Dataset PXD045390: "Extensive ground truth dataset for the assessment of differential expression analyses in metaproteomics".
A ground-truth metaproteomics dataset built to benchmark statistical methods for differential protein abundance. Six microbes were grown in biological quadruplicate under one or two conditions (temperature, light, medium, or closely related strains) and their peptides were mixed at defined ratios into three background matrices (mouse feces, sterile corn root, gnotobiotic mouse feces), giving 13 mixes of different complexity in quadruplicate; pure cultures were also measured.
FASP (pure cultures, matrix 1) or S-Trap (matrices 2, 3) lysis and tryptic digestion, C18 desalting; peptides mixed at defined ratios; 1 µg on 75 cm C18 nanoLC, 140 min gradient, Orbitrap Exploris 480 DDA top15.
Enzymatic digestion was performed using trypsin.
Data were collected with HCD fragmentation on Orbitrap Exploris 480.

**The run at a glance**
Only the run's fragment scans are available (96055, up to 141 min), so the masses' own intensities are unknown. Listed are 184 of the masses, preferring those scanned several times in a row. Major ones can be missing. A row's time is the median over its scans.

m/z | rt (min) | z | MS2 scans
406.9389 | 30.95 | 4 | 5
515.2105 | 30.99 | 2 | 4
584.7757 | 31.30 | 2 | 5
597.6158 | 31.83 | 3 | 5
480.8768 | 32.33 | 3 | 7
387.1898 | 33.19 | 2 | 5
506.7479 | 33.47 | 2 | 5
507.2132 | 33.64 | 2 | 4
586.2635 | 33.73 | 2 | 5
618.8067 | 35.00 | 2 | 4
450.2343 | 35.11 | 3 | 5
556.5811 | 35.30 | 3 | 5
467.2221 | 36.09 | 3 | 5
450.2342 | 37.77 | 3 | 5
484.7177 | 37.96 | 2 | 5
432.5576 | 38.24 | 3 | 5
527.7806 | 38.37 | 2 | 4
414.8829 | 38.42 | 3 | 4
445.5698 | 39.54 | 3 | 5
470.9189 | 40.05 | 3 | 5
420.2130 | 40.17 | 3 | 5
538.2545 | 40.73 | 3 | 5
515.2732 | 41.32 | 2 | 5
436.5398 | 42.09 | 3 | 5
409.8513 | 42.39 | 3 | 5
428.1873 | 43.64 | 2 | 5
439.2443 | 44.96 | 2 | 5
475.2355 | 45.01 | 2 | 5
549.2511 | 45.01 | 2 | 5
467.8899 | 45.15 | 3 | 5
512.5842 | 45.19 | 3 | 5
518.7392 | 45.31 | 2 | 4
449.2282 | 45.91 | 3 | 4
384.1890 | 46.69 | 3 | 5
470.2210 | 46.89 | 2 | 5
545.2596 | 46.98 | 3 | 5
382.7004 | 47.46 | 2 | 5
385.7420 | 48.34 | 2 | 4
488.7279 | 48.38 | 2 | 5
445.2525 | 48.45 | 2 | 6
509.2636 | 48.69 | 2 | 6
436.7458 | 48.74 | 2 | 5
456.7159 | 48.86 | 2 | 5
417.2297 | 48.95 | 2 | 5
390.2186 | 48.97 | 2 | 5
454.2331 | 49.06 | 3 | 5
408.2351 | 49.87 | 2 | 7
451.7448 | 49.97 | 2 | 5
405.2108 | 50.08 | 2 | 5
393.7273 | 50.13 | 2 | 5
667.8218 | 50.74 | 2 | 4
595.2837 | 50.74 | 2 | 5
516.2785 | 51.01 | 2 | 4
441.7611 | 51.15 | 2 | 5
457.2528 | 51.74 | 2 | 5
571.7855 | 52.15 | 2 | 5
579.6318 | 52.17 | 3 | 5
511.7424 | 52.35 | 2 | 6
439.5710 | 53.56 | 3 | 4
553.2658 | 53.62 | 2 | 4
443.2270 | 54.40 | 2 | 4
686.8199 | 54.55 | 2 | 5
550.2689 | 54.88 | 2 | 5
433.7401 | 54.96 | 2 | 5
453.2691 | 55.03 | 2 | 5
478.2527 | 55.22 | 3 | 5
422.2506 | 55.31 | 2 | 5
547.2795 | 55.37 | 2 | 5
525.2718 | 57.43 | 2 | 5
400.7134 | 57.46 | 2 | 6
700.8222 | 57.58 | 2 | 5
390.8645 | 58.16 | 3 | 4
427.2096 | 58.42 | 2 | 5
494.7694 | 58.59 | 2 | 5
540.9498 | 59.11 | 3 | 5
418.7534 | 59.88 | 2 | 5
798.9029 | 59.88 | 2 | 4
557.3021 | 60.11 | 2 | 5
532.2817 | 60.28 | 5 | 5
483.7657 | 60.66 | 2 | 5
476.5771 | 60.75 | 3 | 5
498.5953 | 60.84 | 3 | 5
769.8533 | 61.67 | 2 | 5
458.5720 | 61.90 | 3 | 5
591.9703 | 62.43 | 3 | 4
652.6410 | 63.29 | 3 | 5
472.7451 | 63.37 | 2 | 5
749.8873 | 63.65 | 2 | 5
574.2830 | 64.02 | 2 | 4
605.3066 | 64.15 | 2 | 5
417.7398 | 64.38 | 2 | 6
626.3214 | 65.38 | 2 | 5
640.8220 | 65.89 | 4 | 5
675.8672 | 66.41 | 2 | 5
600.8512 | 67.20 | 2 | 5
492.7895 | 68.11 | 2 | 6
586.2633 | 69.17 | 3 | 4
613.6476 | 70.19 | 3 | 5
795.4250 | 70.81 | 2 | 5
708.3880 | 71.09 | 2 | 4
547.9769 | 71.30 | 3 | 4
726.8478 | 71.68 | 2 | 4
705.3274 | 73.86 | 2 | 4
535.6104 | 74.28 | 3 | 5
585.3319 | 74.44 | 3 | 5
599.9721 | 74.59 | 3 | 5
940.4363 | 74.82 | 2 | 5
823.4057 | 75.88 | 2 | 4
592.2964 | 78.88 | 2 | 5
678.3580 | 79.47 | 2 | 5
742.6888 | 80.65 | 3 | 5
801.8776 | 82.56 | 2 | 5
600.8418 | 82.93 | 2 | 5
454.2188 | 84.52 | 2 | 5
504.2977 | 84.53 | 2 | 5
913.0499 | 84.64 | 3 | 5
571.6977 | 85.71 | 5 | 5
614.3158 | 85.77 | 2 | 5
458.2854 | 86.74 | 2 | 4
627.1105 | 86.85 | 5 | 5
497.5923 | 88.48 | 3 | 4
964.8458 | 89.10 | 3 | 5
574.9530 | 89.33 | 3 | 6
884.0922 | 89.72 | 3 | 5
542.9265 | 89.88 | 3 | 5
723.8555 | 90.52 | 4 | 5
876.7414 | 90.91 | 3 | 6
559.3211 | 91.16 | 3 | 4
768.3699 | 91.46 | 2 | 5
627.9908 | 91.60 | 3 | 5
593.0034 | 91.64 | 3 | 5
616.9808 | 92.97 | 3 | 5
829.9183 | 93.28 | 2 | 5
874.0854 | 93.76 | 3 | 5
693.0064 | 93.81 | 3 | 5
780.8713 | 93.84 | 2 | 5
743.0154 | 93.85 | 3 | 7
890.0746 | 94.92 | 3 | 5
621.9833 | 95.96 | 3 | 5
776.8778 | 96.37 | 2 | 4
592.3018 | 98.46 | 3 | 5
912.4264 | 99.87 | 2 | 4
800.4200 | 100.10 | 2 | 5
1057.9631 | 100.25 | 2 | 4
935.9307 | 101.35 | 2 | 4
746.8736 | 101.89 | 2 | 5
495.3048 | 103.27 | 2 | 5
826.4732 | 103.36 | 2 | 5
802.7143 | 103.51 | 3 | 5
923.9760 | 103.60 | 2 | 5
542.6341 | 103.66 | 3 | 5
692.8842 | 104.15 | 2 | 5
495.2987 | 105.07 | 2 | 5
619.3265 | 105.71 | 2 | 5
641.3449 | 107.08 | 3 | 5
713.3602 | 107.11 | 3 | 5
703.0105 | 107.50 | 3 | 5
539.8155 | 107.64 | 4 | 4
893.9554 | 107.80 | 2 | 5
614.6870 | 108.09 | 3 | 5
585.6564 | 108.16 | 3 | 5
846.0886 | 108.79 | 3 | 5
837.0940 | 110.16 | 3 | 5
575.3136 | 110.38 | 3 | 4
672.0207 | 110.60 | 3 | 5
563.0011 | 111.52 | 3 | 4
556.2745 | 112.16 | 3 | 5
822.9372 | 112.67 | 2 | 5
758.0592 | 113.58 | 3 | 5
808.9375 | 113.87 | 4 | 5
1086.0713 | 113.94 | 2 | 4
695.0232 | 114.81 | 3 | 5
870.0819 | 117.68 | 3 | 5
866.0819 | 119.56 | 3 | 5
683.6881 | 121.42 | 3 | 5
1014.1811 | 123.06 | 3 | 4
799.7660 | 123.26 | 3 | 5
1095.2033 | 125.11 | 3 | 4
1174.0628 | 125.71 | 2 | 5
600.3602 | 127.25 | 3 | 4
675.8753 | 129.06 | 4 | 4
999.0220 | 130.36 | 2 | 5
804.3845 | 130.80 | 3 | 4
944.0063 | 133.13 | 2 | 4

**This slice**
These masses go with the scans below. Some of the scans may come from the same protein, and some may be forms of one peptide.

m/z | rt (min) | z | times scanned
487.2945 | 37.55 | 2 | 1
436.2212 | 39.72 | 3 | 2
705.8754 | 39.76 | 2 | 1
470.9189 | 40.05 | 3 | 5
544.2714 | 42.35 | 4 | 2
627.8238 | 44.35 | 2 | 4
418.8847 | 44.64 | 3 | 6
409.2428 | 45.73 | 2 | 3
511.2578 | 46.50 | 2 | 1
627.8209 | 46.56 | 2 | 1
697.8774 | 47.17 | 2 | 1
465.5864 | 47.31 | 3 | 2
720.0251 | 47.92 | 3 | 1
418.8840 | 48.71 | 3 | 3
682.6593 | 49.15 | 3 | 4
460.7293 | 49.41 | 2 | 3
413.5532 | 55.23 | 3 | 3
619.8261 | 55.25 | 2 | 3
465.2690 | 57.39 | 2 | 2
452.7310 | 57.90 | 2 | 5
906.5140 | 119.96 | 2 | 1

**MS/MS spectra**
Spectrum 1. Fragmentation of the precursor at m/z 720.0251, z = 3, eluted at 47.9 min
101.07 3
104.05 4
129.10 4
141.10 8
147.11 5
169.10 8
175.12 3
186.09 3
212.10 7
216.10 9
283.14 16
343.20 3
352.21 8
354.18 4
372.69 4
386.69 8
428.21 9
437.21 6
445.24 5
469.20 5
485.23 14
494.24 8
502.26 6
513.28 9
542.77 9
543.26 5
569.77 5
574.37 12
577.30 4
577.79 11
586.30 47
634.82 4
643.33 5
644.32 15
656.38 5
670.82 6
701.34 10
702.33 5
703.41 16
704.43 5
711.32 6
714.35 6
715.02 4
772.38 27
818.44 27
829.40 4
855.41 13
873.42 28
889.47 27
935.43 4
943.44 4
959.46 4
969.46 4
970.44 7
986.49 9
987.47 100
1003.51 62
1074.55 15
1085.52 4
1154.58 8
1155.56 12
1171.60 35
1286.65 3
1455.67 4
Leading candidate: NREIMGATNPANADEGTIRK
Probability correct: 98%
Fragment matches:
104.05 → Imm-M
129.10 → y1-H2O
141.10 → internal-PA-CO
147.11 → y1
169.10 → internal-PA
186.09 → internal-AN
212.10 → internal-NP
216.10 → internal-TN
283.14 → internal-NPA
343.20 → y6-H2O++
352.21 → y6++
354.18 → internal-PANA
386.69 → b7++
428.21 → b8-H2O++
437.21 → b8++
445.24 → y8++
469.20 → internal-PANAD
485.23 → b9-H2O++
494.24 → b9++
502.26 → y9++
513.28 → b4
542.77 → b10++
569.77 → b11-NH3++
574.37 → y5
577.30 → y11-H2O++
577.79 → y11-NH3++
586.30 → y11++
634.82 → y12-NH3++
643.33 → y12++
644.32 → b5
670.82 → b13++
701.34 → b6
703.41 → y6
714.35 → precursor-NH3+++
772.38 → b7
818.44 → y7
855.41 → b8-H2O
873.42 → b8
889.47 → y8
969.46 → b9-H2O
970.44 → b9-NH3
986.49 → y9-NH3
987.47 → b9
1003.51 → y9
1074.55 → y10
1154.58 → y11-NH3
1155.56 → b11
1171.60 → y11
1455.67 → b14

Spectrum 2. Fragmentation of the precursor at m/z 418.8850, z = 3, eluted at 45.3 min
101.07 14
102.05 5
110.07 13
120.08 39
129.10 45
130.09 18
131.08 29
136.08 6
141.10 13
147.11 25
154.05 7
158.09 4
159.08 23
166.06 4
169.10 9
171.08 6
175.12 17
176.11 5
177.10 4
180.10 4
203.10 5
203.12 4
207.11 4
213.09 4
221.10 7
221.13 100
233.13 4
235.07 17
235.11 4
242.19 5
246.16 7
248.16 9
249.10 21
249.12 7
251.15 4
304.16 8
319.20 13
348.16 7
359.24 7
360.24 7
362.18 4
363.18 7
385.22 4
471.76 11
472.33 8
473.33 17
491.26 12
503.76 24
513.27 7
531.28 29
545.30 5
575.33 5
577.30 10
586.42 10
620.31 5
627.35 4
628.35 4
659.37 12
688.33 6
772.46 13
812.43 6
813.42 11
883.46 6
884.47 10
Leading candidate: TFSM(ox)IKPDATK
Probability correct: 99%
Fragment matches:
120.08 → Imm-F
129.10 → y1-H2O
130.09 → y1-NH3
147.11 → y1
207.11 → internal-FS-CO
213.09 → internal-PD
221.13 → a2
235.07 → internal-SM(ox)
235.11 → internal-FS
242.19 → internal-IK
248.16 → y2
249.12 → b2
319.20 → y3
348.16 → internal-SM(ox)I
471.76 → y9-CH4SO++
503.76 → y9++
513.27 → y5-H2O
531.28 → y5
545.30 → y10-CH4SO++
577.30 → y10++
659.37 → y6
772.46 → y7

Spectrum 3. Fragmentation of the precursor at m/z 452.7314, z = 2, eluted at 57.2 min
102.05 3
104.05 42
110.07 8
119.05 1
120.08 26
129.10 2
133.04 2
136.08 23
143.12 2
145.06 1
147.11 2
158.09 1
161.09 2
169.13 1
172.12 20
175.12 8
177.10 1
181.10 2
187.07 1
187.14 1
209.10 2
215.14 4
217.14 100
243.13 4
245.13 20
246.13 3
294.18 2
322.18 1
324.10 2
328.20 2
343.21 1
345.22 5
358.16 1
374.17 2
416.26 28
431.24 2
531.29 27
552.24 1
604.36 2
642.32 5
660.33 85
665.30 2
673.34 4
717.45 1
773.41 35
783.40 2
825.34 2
Leading candidate: MLEDAGLR
Probability correct: 99%
Fragment matches:
102.05 → Imm-E
104.05 → Imm-M
158.09 → y1-NH3
175.12 → y1
187.07 → internal-DA
215.14 → internal-LE-CO
217.14 → a2
243.13 → internal-LE
245.13 → b2
328.20 → y3-NH3
345.22 → y3
358.16 → internal-LED
374.17 → b3
416.26 → y4
531.29 → y5
642.32 → y6-H2O
660.33 → y6
773.41 → y7

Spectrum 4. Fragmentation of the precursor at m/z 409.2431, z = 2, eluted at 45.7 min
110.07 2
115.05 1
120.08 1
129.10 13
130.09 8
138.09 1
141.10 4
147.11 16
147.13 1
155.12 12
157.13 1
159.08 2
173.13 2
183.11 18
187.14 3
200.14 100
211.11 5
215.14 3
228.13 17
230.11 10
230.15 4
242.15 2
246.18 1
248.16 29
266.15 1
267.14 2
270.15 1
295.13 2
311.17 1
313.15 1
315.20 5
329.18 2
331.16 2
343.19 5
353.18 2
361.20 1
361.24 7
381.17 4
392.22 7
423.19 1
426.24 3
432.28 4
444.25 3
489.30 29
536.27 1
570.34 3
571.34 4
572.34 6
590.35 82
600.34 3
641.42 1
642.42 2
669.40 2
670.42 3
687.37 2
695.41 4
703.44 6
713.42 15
Leading candidate: NLTGAITK
Probability correct: 99%
Fragment matches:
129.10 → y1-H2O
130.09 → y1-NH3
147.11 → y1
159.08 → internal-TG
187.14 → internal-LT-CO
200.14 → a2
211.11 → b2-NH3
215.14 → internal-LT
228.13 → b2
230.11 → internal-TGA
230.15 → y2-H2O
242.15 → internal-GAI
248.16 → y2
311.17 → b3-H2O
329.18 → b3
361.24 → y3
432.28 → y4
489.30 → y5
572.34 → y6-H2O
590.35 → y6
703.44 → y7

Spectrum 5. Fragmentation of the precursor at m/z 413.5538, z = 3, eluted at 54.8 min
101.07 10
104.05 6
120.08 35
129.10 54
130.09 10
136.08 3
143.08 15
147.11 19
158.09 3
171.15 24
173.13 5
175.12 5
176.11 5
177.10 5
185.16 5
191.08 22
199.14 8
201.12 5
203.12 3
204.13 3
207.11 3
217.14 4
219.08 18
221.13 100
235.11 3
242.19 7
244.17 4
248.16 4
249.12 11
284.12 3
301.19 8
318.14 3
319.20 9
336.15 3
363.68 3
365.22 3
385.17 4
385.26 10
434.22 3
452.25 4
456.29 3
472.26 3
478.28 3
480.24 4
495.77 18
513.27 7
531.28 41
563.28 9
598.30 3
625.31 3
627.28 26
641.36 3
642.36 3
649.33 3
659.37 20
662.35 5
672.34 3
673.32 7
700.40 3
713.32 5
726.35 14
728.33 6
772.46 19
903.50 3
Relative to scan 2, this peptide measures about 15.99 Da lighter. Recurring here: scan 2's b2, y1, y2, y3, y5, y6 and y7. Shifted by that mass, divided by the ion's charge: scan 2's y9++ to 495.77.
Leading candidate: TFSMIKPDATK
Probability correct: 99%
Fragment matches:
104.05 → Imm-M
120.08 → Imm-F
129.10 → y1-H2O
130.09 → y1-NH3
147.11 → y1
191.08 → internal-SM-CO
207.11 → internal-FS-CO
219.08 → internal-SM
221.13 → a2
235.11 → internal-FS
242.19 → internal-IK
248.16 → y2
249.12 → b2
284.12 → internal-PDA
301.19 → y3-H2O
318.14 → b3-H2O
319.20 → y3
336.15 → b3
434.22 → y4
452.25 → y8++
495.77 → y9++
513.27 → y5-H2O
531.28 → y5
641.36 → y6-H2O
659.37 → y6
772.46 → y7
903.50 → y8

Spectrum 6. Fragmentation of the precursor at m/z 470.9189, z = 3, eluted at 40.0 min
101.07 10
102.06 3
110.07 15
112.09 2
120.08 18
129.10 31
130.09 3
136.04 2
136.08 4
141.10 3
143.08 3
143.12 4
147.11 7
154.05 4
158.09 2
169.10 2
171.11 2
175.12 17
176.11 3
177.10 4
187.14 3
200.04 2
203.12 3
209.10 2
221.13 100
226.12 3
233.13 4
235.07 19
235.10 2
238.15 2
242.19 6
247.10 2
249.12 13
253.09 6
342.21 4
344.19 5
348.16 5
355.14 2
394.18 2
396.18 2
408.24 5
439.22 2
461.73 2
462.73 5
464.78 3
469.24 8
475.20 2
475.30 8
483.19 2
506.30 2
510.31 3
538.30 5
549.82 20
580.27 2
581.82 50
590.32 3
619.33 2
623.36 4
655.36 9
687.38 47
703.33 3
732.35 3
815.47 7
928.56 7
Against scan 2, this peptide measures about 156.10 Da heavier. Shared peaks include that scan's b2. Moved by the same mass, divided by the ion's charge: that scan's y3 to 475.30 (y4 here), y5 to 687.38 (y6 here), y6 to 815.47 (y7 here), y7 to 928.56 (y8 here), y9++ to 581.82 (y10++ here).
Leading candidate: TFSM(ox)IKPDATKR
Probability correct: 99%
Fragment matches:
112.09 → Imm-R-NH3
120.08 → Imm-F
158.09 → y1-NH3
175.12 → y1
221.13 → a2
235.07 → internal-SM(ox)
238.15 → y4++
242.19 → internal-IK
249.12 → b2
344.19 → y6++
348.16 → internal-SM(ox)I
408.24 → y7++
464.78 → y8++
475.30 → y4
483.19 → b4
506.30 → y9-CH4SO++
538.30 → y9++
549.82 → y10-CH4SO++
581.82 → y10++
590.32 → y5
655.36 → y11++
687.38 → y6
815.47 → y7
928.56 → y8

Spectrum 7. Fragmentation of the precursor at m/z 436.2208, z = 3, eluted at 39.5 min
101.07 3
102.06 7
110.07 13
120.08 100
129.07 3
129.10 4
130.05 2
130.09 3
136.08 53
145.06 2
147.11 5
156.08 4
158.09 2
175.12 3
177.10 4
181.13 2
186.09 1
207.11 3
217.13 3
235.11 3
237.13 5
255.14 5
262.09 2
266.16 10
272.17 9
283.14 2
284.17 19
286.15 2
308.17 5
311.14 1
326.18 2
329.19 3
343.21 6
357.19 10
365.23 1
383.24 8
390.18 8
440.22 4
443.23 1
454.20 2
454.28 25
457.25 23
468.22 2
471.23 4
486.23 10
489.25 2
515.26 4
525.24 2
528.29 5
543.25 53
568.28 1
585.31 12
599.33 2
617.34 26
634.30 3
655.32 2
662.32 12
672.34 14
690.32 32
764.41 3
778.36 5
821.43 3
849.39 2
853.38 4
Leading candidate: REAEGFYAVHK
Probability correct: 99%
Fragment matches:
102.06 → Imm-E
110.07 → Imm-H
120.08 → Imm-F
129.10 → y1-H2O
130.09 → y1-NH3
136.08 → Imm-Y
147.11 → y1
235.11 → b4-NH3++
237.13 → internal-VH
266.16 → y2-H2O
284.17 → y2
286.15 → b2
308.17 → internal-AVH
329.19 → a3
357.19 → b3
365.23 → y3-H2O
383.24 → y3
454.20 → b8-NH3++
454.28 → y4
468.22 → b4-H2O
471.23 → internal-YAVH
486.23 → b4
515.26 → a5
525.24 → b5-H2O
543.25 → b5
617.34 → y5
662.32 → a6
690.32 → b6
764.41 → y6
821.43 → y7
853.38 → b7

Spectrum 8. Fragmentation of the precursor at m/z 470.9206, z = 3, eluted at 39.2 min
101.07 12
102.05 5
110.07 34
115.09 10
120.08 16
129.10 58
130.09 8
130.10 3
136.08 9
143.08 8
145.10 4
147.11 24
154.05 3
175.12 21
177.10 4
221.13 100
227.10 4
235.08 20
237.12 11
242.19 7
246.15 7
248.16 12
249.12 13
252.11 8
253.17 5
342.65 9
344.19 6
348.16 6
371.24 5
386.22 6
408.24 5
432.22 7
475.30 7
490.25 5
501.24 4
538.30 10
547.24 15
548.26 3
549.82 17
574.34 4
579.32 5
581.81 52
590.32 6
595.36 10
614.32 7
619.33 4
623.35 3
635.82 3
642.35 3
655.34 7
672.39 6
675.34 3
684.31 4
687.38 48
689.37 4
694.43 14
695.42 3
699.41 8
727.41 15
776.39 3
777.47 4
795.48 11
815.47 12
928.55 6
Same precursor as scan 6. The peaks in common include that scan's y6, y6++, y7, y7++, y8, y9++, y10++ and y11++.
Leading candidate: TFSM(ox)IKPDATKR
Probability correct: 99%
Fragment matches:
120.08 → Imm-F
175.12 → y1
221.13 → a2
235.08 → internal-SM(ox)
242.19 → internal-IK
249.12 → b2
344.19 → y6++
348.16 → internal-SM(ox)I
408.24 → y7++
475.30 → y4
538.30 → y9++
549.82 → y10-CH4SO++
581.81 → y10++
590.32 → y5
655.34 → y11++
687.38 → y6
815.47 → y7
928.55 → y8

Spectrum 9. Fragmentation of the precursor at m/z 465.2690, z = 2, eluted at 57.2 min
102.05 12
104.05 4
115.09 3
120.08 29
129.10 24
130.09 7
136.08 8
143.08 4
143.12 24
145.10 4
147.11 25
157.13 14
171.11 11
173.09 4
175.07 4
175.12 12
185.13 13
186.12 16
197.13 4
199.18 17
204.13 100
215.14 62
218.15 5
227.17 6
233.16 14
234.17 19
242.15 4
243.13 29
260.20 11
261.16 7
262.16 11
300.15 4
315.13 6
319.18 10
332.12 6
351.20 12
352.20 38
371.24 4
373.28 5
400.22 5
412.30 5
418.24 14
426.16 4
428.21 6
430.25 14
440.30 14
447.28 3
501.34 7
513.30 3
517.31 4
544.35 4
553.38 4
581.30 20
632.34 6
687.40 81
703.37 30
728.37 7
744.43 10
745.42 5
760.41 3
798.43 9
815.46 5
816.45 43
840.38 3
Leading candidate: LEGEGAILK
Probability correct: 99%
Fragment matches:
102.05 → Imm-E
129.10 → y1-H2O
130.09 → y1-NH3
147.11 → y1
215.14 → a2
242.15 → internal-GAI
243.13 → b2
260.20 → y2
300.15 → b3
315.13 → internal-GEGA
373.28 → y3
501.34 → y5
687.40 → y7
798.43 → y8-H2O
816.45 → y8

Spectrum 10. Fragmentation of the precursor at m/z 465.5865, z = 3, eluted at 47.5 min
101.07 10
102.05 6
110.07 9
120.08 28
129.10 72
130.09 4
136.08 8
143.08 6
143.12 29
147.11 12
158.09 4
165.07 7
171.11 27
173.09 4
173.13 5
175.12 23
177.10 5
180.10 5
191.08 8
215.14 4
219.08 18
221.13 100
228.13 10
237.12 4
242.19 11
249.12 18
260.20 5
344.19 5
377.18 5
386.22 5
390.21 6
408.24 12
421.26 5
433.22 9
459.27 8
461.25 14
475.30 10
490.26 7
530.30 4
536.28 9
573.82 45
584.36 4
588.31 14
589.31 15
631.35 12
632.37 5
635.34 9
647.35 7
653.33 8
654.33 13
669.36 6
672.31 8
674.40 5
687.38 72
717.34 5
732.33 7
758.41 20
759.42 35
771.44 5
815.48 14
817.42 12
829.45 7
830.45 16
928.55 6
Against scan 6, the neutral mass is about 16.00 Da lighter. Recurring here: scan 6's b2, y1, y4, y6, y6++, y7, y7++ and y8. Shifted by that mass, divided by the ion's charge: scan 6's y9++ to 530.30, y10++ to 573.82, y11++ to 647.35.
Leading candidate: TFSMIKPDATKR
Probability correct: 99%
Fragment matches:
120.08 → Imm-F
158.09 → y1-NH3
175.12 → y1
221.13 → a2
249.12 → b2
344.19 → y6++
408.24 → y7++
475.30 → y4
530.30 → y9++
573.82 → y10++
647.35 → y11++
687.38 → y6
815.48 → y7
928.55 → y8
Apparently also in the isolation window: VAGLEGQVR/2 at m/z 464.76, with b2 171.11, b3 228.13, y4 459.27, y5 588.31, y7 758.41, y8 829.45

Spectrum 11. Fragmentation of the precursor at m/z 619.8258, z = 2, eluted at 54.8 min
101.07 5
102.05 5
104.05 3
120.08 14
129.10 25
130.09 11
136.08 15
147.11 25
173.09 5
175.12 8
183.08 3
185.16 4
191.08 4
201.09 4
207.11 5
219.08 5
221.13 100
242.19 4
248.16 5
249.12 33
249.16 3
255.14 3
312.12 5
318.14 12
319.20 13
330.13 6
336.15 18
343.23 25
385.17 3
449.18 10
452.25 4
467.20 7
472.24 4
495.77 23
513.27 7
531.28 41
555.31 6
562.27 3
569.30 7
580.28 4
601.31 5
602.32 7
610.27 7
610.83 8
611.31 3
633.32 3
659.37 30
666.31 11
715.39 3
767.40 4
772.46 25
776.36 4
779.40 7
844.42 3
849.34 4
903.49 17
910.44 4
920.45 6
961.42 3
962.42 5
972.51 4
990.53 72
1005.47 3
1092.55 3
Same neutral mass as scan 5, at another charge and at about the same time. Recurring here: scan 5's y2, y3, y5, y6, y7, y8, y8++ and y9++.
Leading candidate: TFSMIKPDATK
Probability correct: 99%
Fragment matches:
104.05 → Imm-M
120.08 → Imm-F
129.10 → y1-H2O
130.09 → y1-NH3
147.11 → y1
173.09 → internal-AT
191.08 → internal-SM-CO
219.08 → internal-SM
221.13 → a2
242.19 → internal-IK
248.16 → y2
249.12 → b2
318.14 → b3-H2O
319.20 → y3
336.15 → b3
385.17 → internal-PDAT
449.18 → b4-H2O
452.25 → y8++
467.20 → b4
495.77 → y9++
513.27 → y5-H2O
531.28 → y5
562.27 → b5-H2O
569.30 → y10++
580.28 → b5
610.83 → precursor-H2O++
611.31 → precursor-NH3++
659.37 → y6
772.46 → y7
903.49 → y8
920.45 → b8
972.51 → y9-H2O
990.53 → y9
Apparently also in the isolation window: EAEMLTAEAM(ox)K/2 at m/z 620.28, with b2 201.09, b3 330.13, y6 666.31, y7 779.40, y8 910.44

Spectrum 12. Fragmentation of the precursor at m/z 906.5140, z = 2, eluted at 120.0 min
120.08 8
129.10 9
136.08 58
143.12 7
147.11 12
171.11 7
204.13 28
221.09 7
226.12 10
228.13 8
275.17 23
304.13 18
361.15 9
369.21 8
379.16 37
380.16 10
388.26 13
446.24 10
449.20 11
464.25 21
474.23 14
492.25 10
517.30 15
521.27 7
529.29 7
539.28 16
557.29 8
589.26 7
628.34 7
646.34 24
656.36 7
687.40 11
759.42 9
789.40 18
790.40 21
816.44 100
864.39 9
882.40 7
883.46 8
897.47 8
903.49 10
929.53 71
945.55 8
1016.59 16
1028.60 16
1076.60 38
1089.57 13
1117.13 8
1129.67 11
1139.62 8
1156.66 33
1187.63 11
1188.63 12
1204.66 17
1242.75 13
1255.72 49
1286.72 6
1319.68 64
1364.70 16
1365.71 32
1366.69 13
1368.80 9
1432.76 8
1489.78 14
Against scan 9, the neutral mass is about 882.49 Da heavier. The peaks in common include that scan's y1, y7 and y8.
Leading candidate: TSGPTIVQVLEGEGAILK
Probability correct: 90%
Fragment matches:
129.10 → y1-H2O
147.11 → y1
369.21 → internal-GPTI
529.29 → a6
539.28 → b6-H2O
557.29 → b6
656.36 → b7
687.40 → y7
816.44 → y8
929.53 → y9
1028.60 → y10
1139.62 → y11-NH3
1156.66 → y11
1255.72 → y12
1368.80 → y13

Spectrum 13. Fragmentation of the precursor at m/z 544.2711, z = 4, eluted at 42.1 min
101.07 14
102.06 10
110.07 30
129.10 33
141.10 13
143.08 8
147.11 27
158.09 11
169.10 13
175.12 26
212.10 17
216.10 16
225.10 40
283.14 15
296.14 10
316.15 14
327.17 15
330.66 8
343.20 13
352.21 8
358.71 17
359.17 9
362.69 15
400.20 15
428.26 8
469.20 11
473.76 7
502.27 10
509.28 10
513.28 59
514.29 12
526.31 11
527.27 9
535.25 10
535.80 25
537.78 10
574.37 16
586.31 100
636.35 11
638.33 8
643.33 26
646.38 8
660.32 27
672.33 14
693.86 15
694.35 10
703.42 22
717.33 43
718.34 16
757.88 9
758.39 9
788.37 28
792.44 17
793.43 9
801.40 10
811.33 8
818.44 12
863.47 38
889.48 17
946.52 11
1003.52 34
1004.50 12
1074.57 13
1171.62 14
Compared with scan 1, this peptide measures about 16.00 Da heavier. Recurring here: that scan's y7, y8, y9, y9++, y10, y11, y11++ and y12++. Shifted by that mass: that scan's b5 to 660.32, b6 to 717.33, b7 to 788.37.
Leading candidate: NREIM(ox)GATNPANADEGTIRK
Probability correct: 99%
Fragment matches:
102.06 → Imm-E
129.10 → y1-H2O
141.10 → internal-PA-CO
147.11 → y1
169.10 → internal-PA
212.10 → internal-NP
216.10 → internal-TN
283.14 → internal-NPA
330.66 → b5++
343.20 → y6-H2O++
352.21 → y6++
359.17 → b6++
400.20 → b3
428.26 → internal-GTIR
469.20 → internal-PANAD
502.27 → y9++
513.28 → b4
537.78 → y10++
574.37 → y5
586.31 → y11++
643.33 → y12++
660.32 → b5
693.86 → y13++
703.42 → y6
717.33 → b6
757.88 → y15++
788.37 → b7
801.40 → y7-NH3
818.44 → y7
889.48 → y8
1003.52 → y9
1074.57 → y10
1171.62 → y11

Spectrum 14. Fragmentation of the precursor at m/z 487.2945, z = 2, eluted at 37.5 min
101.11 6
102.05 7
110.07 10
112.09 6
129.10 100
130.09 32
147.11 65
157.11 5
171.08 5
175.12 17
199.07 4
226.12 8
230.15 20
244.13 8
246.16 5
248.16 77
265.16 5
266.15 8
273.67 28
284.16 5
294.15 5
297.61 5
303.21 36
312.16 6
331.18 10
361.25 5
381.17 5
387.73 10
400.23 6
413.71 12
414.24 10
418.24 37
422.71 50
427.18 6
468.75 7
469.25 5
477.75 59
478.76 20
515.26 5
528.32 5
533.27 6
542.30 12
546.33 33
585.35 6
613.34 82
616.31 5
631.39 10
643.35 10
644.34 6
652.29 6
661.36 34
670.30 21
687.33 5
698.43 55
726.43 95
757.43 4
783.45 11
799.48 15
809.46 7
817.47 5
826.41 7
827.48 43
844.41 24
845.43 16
Compared with scan 4, the neutral mass is about 156.10 Da heavier. Shared peaks include that scan's y1, y2 and y3.
Leading candidate: RNLTGAITK
Probability correct: 99%
Fragment matches:
101.11 → Imm-K
112.09 → Imm-R-NH3
129.10 → y1-H2O
130.09 → y1-NH3
147.11 → y1
230.15 → y2-H2O
248.16 → y2
361.25 → y3
414.24 → b8++
542.30 → b5
585.35 → a6
613.34 → b6
698.43 → a7
726.43 → b7
799.48 → a8
809.46 → b8-H2O
827.48 → b8

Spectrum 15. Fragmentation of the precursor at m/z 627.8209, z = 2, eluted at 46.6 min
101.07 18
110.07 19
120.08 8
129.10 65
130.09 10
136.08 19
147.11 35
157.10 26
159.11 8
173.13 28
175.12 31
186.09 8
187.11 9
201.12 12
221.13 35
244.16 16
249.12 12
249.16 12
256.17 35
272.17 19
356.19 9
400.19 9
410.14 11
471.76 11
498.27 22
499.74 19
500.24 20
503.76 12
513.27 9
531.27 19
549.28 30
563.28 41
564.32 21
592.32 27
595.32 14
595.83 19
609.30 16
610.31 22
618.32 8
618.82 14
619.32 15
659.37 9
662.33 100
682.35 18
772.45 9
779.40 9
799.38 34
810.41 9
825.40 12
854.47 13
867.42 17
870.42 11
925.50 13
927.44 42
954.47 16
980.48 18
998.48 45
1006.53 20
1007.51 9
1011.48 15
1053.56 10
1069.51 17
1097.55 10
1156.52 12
Leading candidate: GVVAGAHPGFADR as its M+1 isotope
Probability correct: 90%
Other contenders: TFSM(ox)IKPDATK, 5%
Fragment matches (top candidate):
110.07 → Imm-H
120.08 → Imm-F
129.10 → a2
157.10 → b2
175.12 → y1
256.17 → b3
400.19 → y7++
499.74 → y10++
500.24 → y10++ M+1
549.28 → y11++
592.32 → b7
618.32 → precursor-H2O++
662.33 → y6
799.38 → y7
870.42 → y8
927.44 → y9
998.48 → y10
1097.55 → y11
Apparently also in the isolation window: TVQAHLESLQK/2 at m/z 627.35, with y1 147.11, b2 201.12, b7 779.40, y7 854.47, y8 925.50, y9 1053.56

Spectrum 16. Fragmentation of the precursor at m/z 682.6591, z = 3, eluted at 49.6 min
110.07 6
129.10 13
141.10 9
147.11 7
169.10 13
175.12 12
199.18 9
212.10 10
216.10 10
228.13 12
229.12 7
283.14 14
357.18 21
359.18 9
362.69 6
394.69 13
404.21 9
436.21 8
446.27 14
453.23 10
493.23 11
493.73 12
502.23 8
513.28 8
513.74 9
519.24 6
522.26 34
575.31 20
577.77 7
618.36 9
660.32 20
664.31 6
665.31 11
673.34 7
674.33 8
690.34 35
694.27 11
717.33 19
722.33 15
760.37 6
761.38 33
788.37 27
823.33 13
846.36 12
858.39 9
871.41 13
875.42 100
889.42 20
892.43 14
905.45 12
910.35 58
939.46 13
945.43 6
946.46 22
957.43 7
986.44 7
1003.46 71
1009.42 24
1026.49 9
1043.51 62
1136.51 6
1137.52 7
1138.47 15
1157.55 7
Compared with scan 13, this peptide measures about 128.10 Da lighter. Recurring here: scan 13's b4, b5, b6 and b7. Shifted by that mass: scan 13's y5 to 446.27 (y4 here), y6 to 575.31 (y5 here), y7 to 690.34 (y6 here), y8 to 761.38 (y7 here), y9 to 875.42 (y8 here).
Leading candidate: NREIM(ox)GATNPANADEGTIR
Probability correct: 99%
Fragment matches:
141.10 → internal-PA-CO
169.10 → internal-PA
175.12 → y1
212.10 → internal-NP
216.10 → internal-TN
283.14 → internal-NPA
394.69 → b7++
436.21 → b8-H2O++
446.27 → y4
493.23 → b9-H2O++
493.73 → b9-H2O++ M+1
502.23 → b9++
513.28 → b4
513.74 → y10-NH3++
522.26 → y10++
575.31 → y5
577.77 → b11-NH3++
660.32 → b5
690.34 → y6
717.33 → b6
760.37 → a7
761.38 → y7
788.37 → b7
858.39 → y8-NH3
871.41 → b8-H2O
875.42 → y8
889.42 → b8
939.46 → b9-CH4SO
946.46 → y9
986.44 → b9-NH3
1003.46 → b9
1026.49 → y10-NH3
1043.51 → y10
1157.55 → y11
Apparently also in the isolation window: AGVEVSEDEM(ox)QR/2 at m/z 683.30, with b3 228.13, b4 357.18, y6 823.33, y7 910.35, y8 1009.42, y9 1138.47

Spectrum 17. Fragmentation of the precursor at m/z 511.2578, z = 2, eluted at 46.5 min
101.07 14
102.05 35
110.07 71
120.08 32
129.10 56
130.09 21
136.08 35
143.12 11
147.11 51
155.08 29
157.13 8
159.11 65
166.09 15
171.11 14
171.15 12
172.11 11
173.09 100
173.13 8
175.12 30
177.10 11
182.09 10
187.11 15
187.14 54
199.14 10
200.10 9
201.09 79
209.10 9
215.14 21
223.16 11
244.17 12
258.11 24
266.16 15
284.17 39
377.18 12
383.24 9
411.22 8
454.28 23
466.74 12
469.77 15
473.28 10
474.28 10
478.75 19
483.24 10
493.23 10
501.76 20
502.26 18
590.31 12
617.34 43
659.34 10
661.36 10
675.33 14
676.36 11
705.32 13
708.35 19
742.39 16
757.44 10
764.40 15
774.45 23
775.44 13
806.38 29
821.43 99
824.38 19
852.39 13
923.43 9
Compared with scan 7, the neutral mass is about 285.14 Da lighter. Recurring here: that scan's y1, y2, y3, y4, y5, y6 and y7. Shifted by that mass: scan 7's b4 to 201.09 (b2 here), b5 to 258.11 (b3 here).
Leading candidate: AEGFYAVHK
Probability correct: 99%
Fragment matches:
102.05 → Imm-E
110.07 → Imm-H
120.08 → Imm-F
129.10 → y1-H2O
130.09 → y1-NH3
136.08 → Imm-Y
143.12 → internal-AV-CO
147.11 → y1
171.11 → internal-AV
173.09 → a2
201.09 → b2
258.11 → b3
266.16 → y2-H2O
284.17 → y2
383.24 → y3
411.22 → y7++
454.28 → y4
466.74 → y8-H2O++
617.34 → y5
764.40 → y6
821.43 → y7

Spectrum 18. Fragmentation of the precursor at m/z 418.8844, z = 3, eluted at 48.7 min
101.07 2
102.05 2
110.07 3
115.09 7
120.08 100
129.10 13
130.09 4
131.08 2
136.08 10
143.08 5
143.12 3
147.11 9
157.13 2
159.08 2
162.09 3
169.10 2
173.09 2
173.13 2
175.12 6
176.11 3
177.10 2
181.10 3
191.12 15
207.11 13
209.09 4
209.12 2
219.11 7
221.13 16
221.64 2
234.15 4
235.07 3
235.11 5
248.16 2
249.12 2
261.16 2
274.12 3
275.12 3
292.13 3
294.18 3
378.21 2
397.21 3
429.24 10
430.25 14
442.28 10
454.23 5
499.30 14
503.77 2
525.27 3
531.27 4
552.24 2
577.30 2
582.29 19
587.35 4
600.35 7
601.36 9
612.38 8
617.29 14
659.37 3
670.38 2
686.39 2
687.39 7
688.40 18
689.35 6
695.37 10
The same precursor as scan 2, but 3 min later. Recurring here: that scan's b2, y1, y2, y5, y6, y9++ and y10++.
Leading candidate: TFSM(ox)IKPDATK
Probability correct: 99%
Fragment matches:
120.08 → Imm-F
129.10 → y1-H2O
130.09 → y1-NH3
147.11 → y1
221.13 → a2
248.16 → y2
249.12 → b2
503.77 → y9++
531.27 → y5
577.30 → y10++
659.37 → y6

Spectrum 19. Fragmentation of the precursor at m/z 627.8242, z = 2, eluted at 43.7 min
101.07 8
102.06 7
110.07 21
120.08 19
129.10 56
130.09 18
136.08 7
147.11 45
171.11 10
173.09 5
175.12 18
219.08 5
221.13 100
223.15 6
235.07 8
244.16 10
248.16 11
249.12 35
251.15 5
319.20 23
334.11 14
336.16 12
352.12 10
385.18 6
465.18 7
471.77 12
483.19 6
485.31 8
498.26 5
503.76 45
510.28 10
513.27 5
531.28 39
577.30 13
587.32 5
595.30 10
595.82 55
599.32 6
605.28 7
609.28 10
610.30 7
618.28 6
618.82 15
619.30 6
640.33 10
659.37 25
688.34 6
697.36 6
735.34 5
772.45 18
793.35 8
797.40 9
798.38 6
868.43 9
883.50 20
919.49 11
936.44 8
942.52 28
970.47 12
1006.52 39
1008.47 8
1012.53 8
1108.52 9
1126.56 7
The same neutral mass as scan 2, in a different charge state, but 2 min earlier. The peaks in common include that scan's y1, y2, y3, y5, y6, y7, y9++ and y10++.
Leading candidate: TFSM(ox)IKPDATK
Probability correct: 99%
Fragment matches:
120.08 → Imm-F
129.10 → y1-H2O
130.09 → y1-NH3
147.11 → y1
173.09 → internal-AT
221.13 → a2
235.07 → internal-SM(ox)
248.16 → y2
249.12 → b2
319.20 → y3
336.16 → b3
465.18 → b4-H2O
471.77 → y9-CH4SO++
483.19 → b4
503.76 → y9++
513.27 → y5-H2O
531.28 → y5
577.30 → y10++
595.82 → precursor-CH4SO++
618.82 → precursor-H2O++
619.30 → precursor-NH3++
659.37 → y6
772.45 → y7
919.49 → y8
936.44 → b8
942.52 → y9-CH4SO
1006.52 → y9

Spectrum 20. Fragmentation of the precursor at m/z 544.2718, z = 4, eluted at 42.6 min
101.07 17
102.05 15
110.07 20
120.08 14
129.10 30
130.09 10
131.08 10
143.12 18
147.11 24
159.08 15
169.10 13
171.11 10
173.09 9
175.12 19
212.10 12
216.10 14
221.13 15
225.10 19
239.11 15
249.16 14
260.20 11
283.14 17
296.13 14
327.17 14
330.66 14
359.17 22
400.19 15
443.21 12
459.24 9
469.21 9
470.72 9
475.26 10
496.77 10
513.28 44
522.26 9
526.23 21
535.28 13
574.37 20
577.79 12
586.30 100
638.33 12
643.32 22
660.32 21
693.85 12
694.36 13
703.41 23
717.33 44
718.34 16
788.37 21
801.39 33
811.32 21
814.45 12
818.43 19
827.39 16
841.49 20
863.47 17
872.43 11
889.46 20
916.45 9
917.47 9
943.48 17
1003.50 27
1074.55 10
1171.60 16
Same precursor as scan 13 and at about the same time. Shared peaks include that scan's y7, y8, y9, y10, y11, y11++, y12++ and y13++.
Leading candidate: NREIM(ox)GATNPANADEGTIRK
Probability correct: 99%
Fragment matches:
102.05 → Imm-E
129.10 → y1-H2O
130.09 → y1-NH3
131.08 → internal-GT-CO
147.11 → y1
159.08 → internal-GT
169.10 → internal-PA
173.09 → internal-AT
212.10 → internal-NP
216.10 → internal-TN
283.14 → internal-NPA
330.66 → b5++
359.17 → b6++
400.19 → b3
469.21 → internal-PANAD
513.28 → b4
574.37 → y5
577.79 → y11-NH3++
586.30 → y11++
643.32 → y12++
660.32 → b5
693.85 → y13++
694.36 → y13++ M+1
703.41 → y6
717.33 → b6
788.37 → b7
818.43 → y7
872.43 → y8-NH3
889.46 → y8
1003.50 → y9
1074.55 → y10
1171.60 → y11

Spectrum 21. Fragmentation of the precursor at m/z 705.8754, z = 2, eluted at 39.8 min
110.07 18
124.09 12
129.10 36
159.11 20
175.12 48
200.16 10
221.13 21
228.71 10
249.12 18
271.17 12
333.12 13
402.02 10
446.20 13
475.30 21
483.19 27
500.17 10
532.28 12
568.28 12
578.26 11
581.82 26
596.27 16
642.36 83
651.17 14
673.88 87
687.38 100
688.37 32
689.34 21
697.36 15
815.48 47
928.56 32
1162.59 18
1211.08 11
Same neutral mass as scan 6, in a different charge state and at about the same time. Recurring here: scan 6's b2, b4, y1, y4, y6, y7, y8 and y10++.
Leading candidate: TFSM(ox)IKPDATKR
Probability correct: 99%
Fragment matches:
175.12 → y1
221.13 → a2
249.12 → b2
475.30 → y4
483.19 → b4
532.28 → b5-CH4SO
568.28 → a5
578.26 → b5-H2O
581.82 → y10++
596.27 → b5
673.88 → precursor-CH4SO++
687.38 → y6
697.36 → precursor-NH3++
815.48 → y7
928.56 → y8

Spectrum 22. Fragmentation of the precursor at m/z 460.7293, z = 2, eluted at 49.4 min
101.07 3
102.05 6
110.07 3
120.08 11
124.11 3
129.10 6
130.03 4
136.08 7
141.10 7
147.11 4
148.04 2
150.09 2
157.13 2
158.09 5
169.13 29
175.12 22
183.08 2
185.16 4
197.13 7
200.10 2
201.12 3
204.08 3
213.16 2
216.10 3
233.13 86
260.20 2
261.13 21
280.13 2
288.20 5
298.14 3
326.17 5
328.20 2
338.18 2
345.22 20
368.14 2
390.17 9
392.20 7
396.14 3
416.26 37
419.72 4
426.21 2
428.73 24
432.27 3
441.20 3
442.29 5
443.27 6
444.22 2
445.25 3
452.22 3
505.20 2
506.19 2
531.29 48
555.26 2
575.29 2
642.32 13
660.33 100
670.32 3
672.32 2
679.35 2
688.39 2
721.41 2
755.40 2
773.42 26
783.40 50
Against scan 3, the neutral mass is about 16.00 Da heavier. Shared peaks include that scan's y1, y3, y4, y5, y6 and y7. Shifted by that mass: that scan's b2 to 261.13, b3 to 390.17.
Leading candidate: M(ox)LEDAGLR
Probability correct: 99%
Fragment matches:
102.05 → Imm-E
158.09 → y1-NH3
175.12 → y1
197.13 → b2-CH4SO
233.13 → a2
261.13 → b2
288.20 → y2
326.17 → b3-CH4SO
328.20 → y3-NH3
345.22 → y3
390.17 → b3
416.26 → y4
428.73 → precursor-CH4SO++
441.20 → b4-CH4SO
452.22 → precursor-NH3++
505.20 → b4
531.29 → y5
642.32 → y6-H2O
660.33 → y6
755.40 → y7-H2O
773.42 → y7

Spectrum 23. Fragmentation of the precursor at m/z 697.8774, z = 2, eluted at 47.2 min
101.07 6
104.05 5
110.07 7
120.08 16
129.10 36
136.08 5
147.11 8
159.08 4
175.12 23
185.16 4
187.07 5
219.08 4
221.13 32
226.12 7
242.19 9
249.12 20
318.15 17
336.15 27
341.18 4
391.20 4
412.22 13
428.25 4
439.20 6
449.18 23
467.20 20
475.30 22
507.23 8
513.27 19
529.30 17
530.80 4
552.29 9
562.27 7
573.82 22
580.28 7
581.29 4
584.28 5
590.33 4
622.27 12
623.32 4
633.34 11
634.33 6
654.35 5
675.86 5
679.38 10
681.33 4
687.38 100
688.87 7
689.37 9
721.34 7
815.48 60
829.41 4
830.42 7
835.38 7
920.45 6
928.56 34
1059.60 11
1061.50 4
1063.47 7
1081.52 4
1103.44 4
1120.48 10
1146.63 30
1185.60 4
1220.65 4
The same neutral mass as scan 10, in a different charge state and at about the same time. Recurring here: scan 10's b2, y1, y4, y6, y7, y8 and y10++.
Leading candidate: TFSMIKPDATKR
Probability correct: 99%
Fragment matches:
104.05 → Imm-M
120.08 → Imm-F
159.08 → internal-DA-CO
175.12 → y1
187.07 → internal-DA
219.08 → internal-SM
221.13 → a2
242.19 → internal-IK
249.12 → b2
318.15 → b3-H2O
336.15 → b3
341.18 → internal-KPD
412.22 → internal-KPDA
439.20 → a4
449.18 → b4-H2O
467.20 → b4
475.30 → y4
513.27 → internal-PDATK
552.29 → a5
562.27 → b5-H2O
573.82 → y10++
580.28 → b5
590.33 → y5
687.38 → y6
688.87 → precursor-H2O++
689.37 → precursor-NH3++
815.48 → y7
920.45 → b8
928.56 → y8
1059.60 → y9
1146.63 → y10
1220.65 → b11

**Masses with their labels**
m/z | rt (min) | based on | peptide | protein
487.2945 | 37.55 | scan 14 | RNLTGAITK | ndk
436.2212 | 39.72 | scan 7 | REAEGFYAVHK | ndk
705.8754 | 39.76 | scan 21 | TFSM(ox)IKPDATKR | ndk
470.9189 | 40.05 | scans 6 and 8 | TFSM(ox)IKPDATKR | ndk
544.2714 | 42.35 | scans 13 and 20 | NREIM(ox)GATNPANADEGTIRK | ndk
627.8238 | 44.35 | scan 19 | TFSM(ox)IKPDATK | ndk
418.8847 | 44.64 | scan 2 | TFSM(ox)IKPDATK | ndk
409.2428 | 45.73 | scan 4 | NLTGAITK | ndk
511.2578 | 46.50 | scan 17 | AEGFYAVHK | ndk
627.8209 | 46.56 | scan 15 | GVVAGAHPGFADR as its M+1 isotope | pxpA
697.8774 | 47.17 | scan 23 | TFSMIKPDATKR | ndk
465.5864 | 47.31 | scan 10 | TFSMIKPDATKR | ndk
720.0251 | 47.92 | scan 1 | NREIMGATNPANADEGTIRK | ndk
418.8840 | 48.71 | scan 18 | TFSM(ox)IKPDATK | ndk
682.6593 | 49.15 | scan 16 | NREIM(ox)GATNPANADEGTIR | ndk
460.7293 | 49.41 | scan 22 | M(ox)LEDAGLR | ndk
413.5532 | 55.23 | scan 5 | TFSMIKPDATK | ndk
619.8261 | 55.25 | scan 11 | TFSMIKPDATK | ndk
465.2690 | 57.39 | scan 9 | LEGEGAILK | ndk
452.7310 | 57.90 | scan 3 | MLEDAGLR | ndk
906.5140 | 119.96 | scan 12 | TSGPTIVQVLEGEGAILK | ndk

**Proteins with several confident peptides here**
- Scans 1, 2, 3, 4, 5, 6, 7, 8, 9, 10, 11, 12, 13, 14, 16, 17, 18, 19, 20, 21, 22 and 23: 11 peptides of Nucleoside diphosphate kinase (ndk, Q1MIY5, Rhizobium johnstonii). These scans cover residues 6-33, 45-55 and 68-105 of its 140 residues.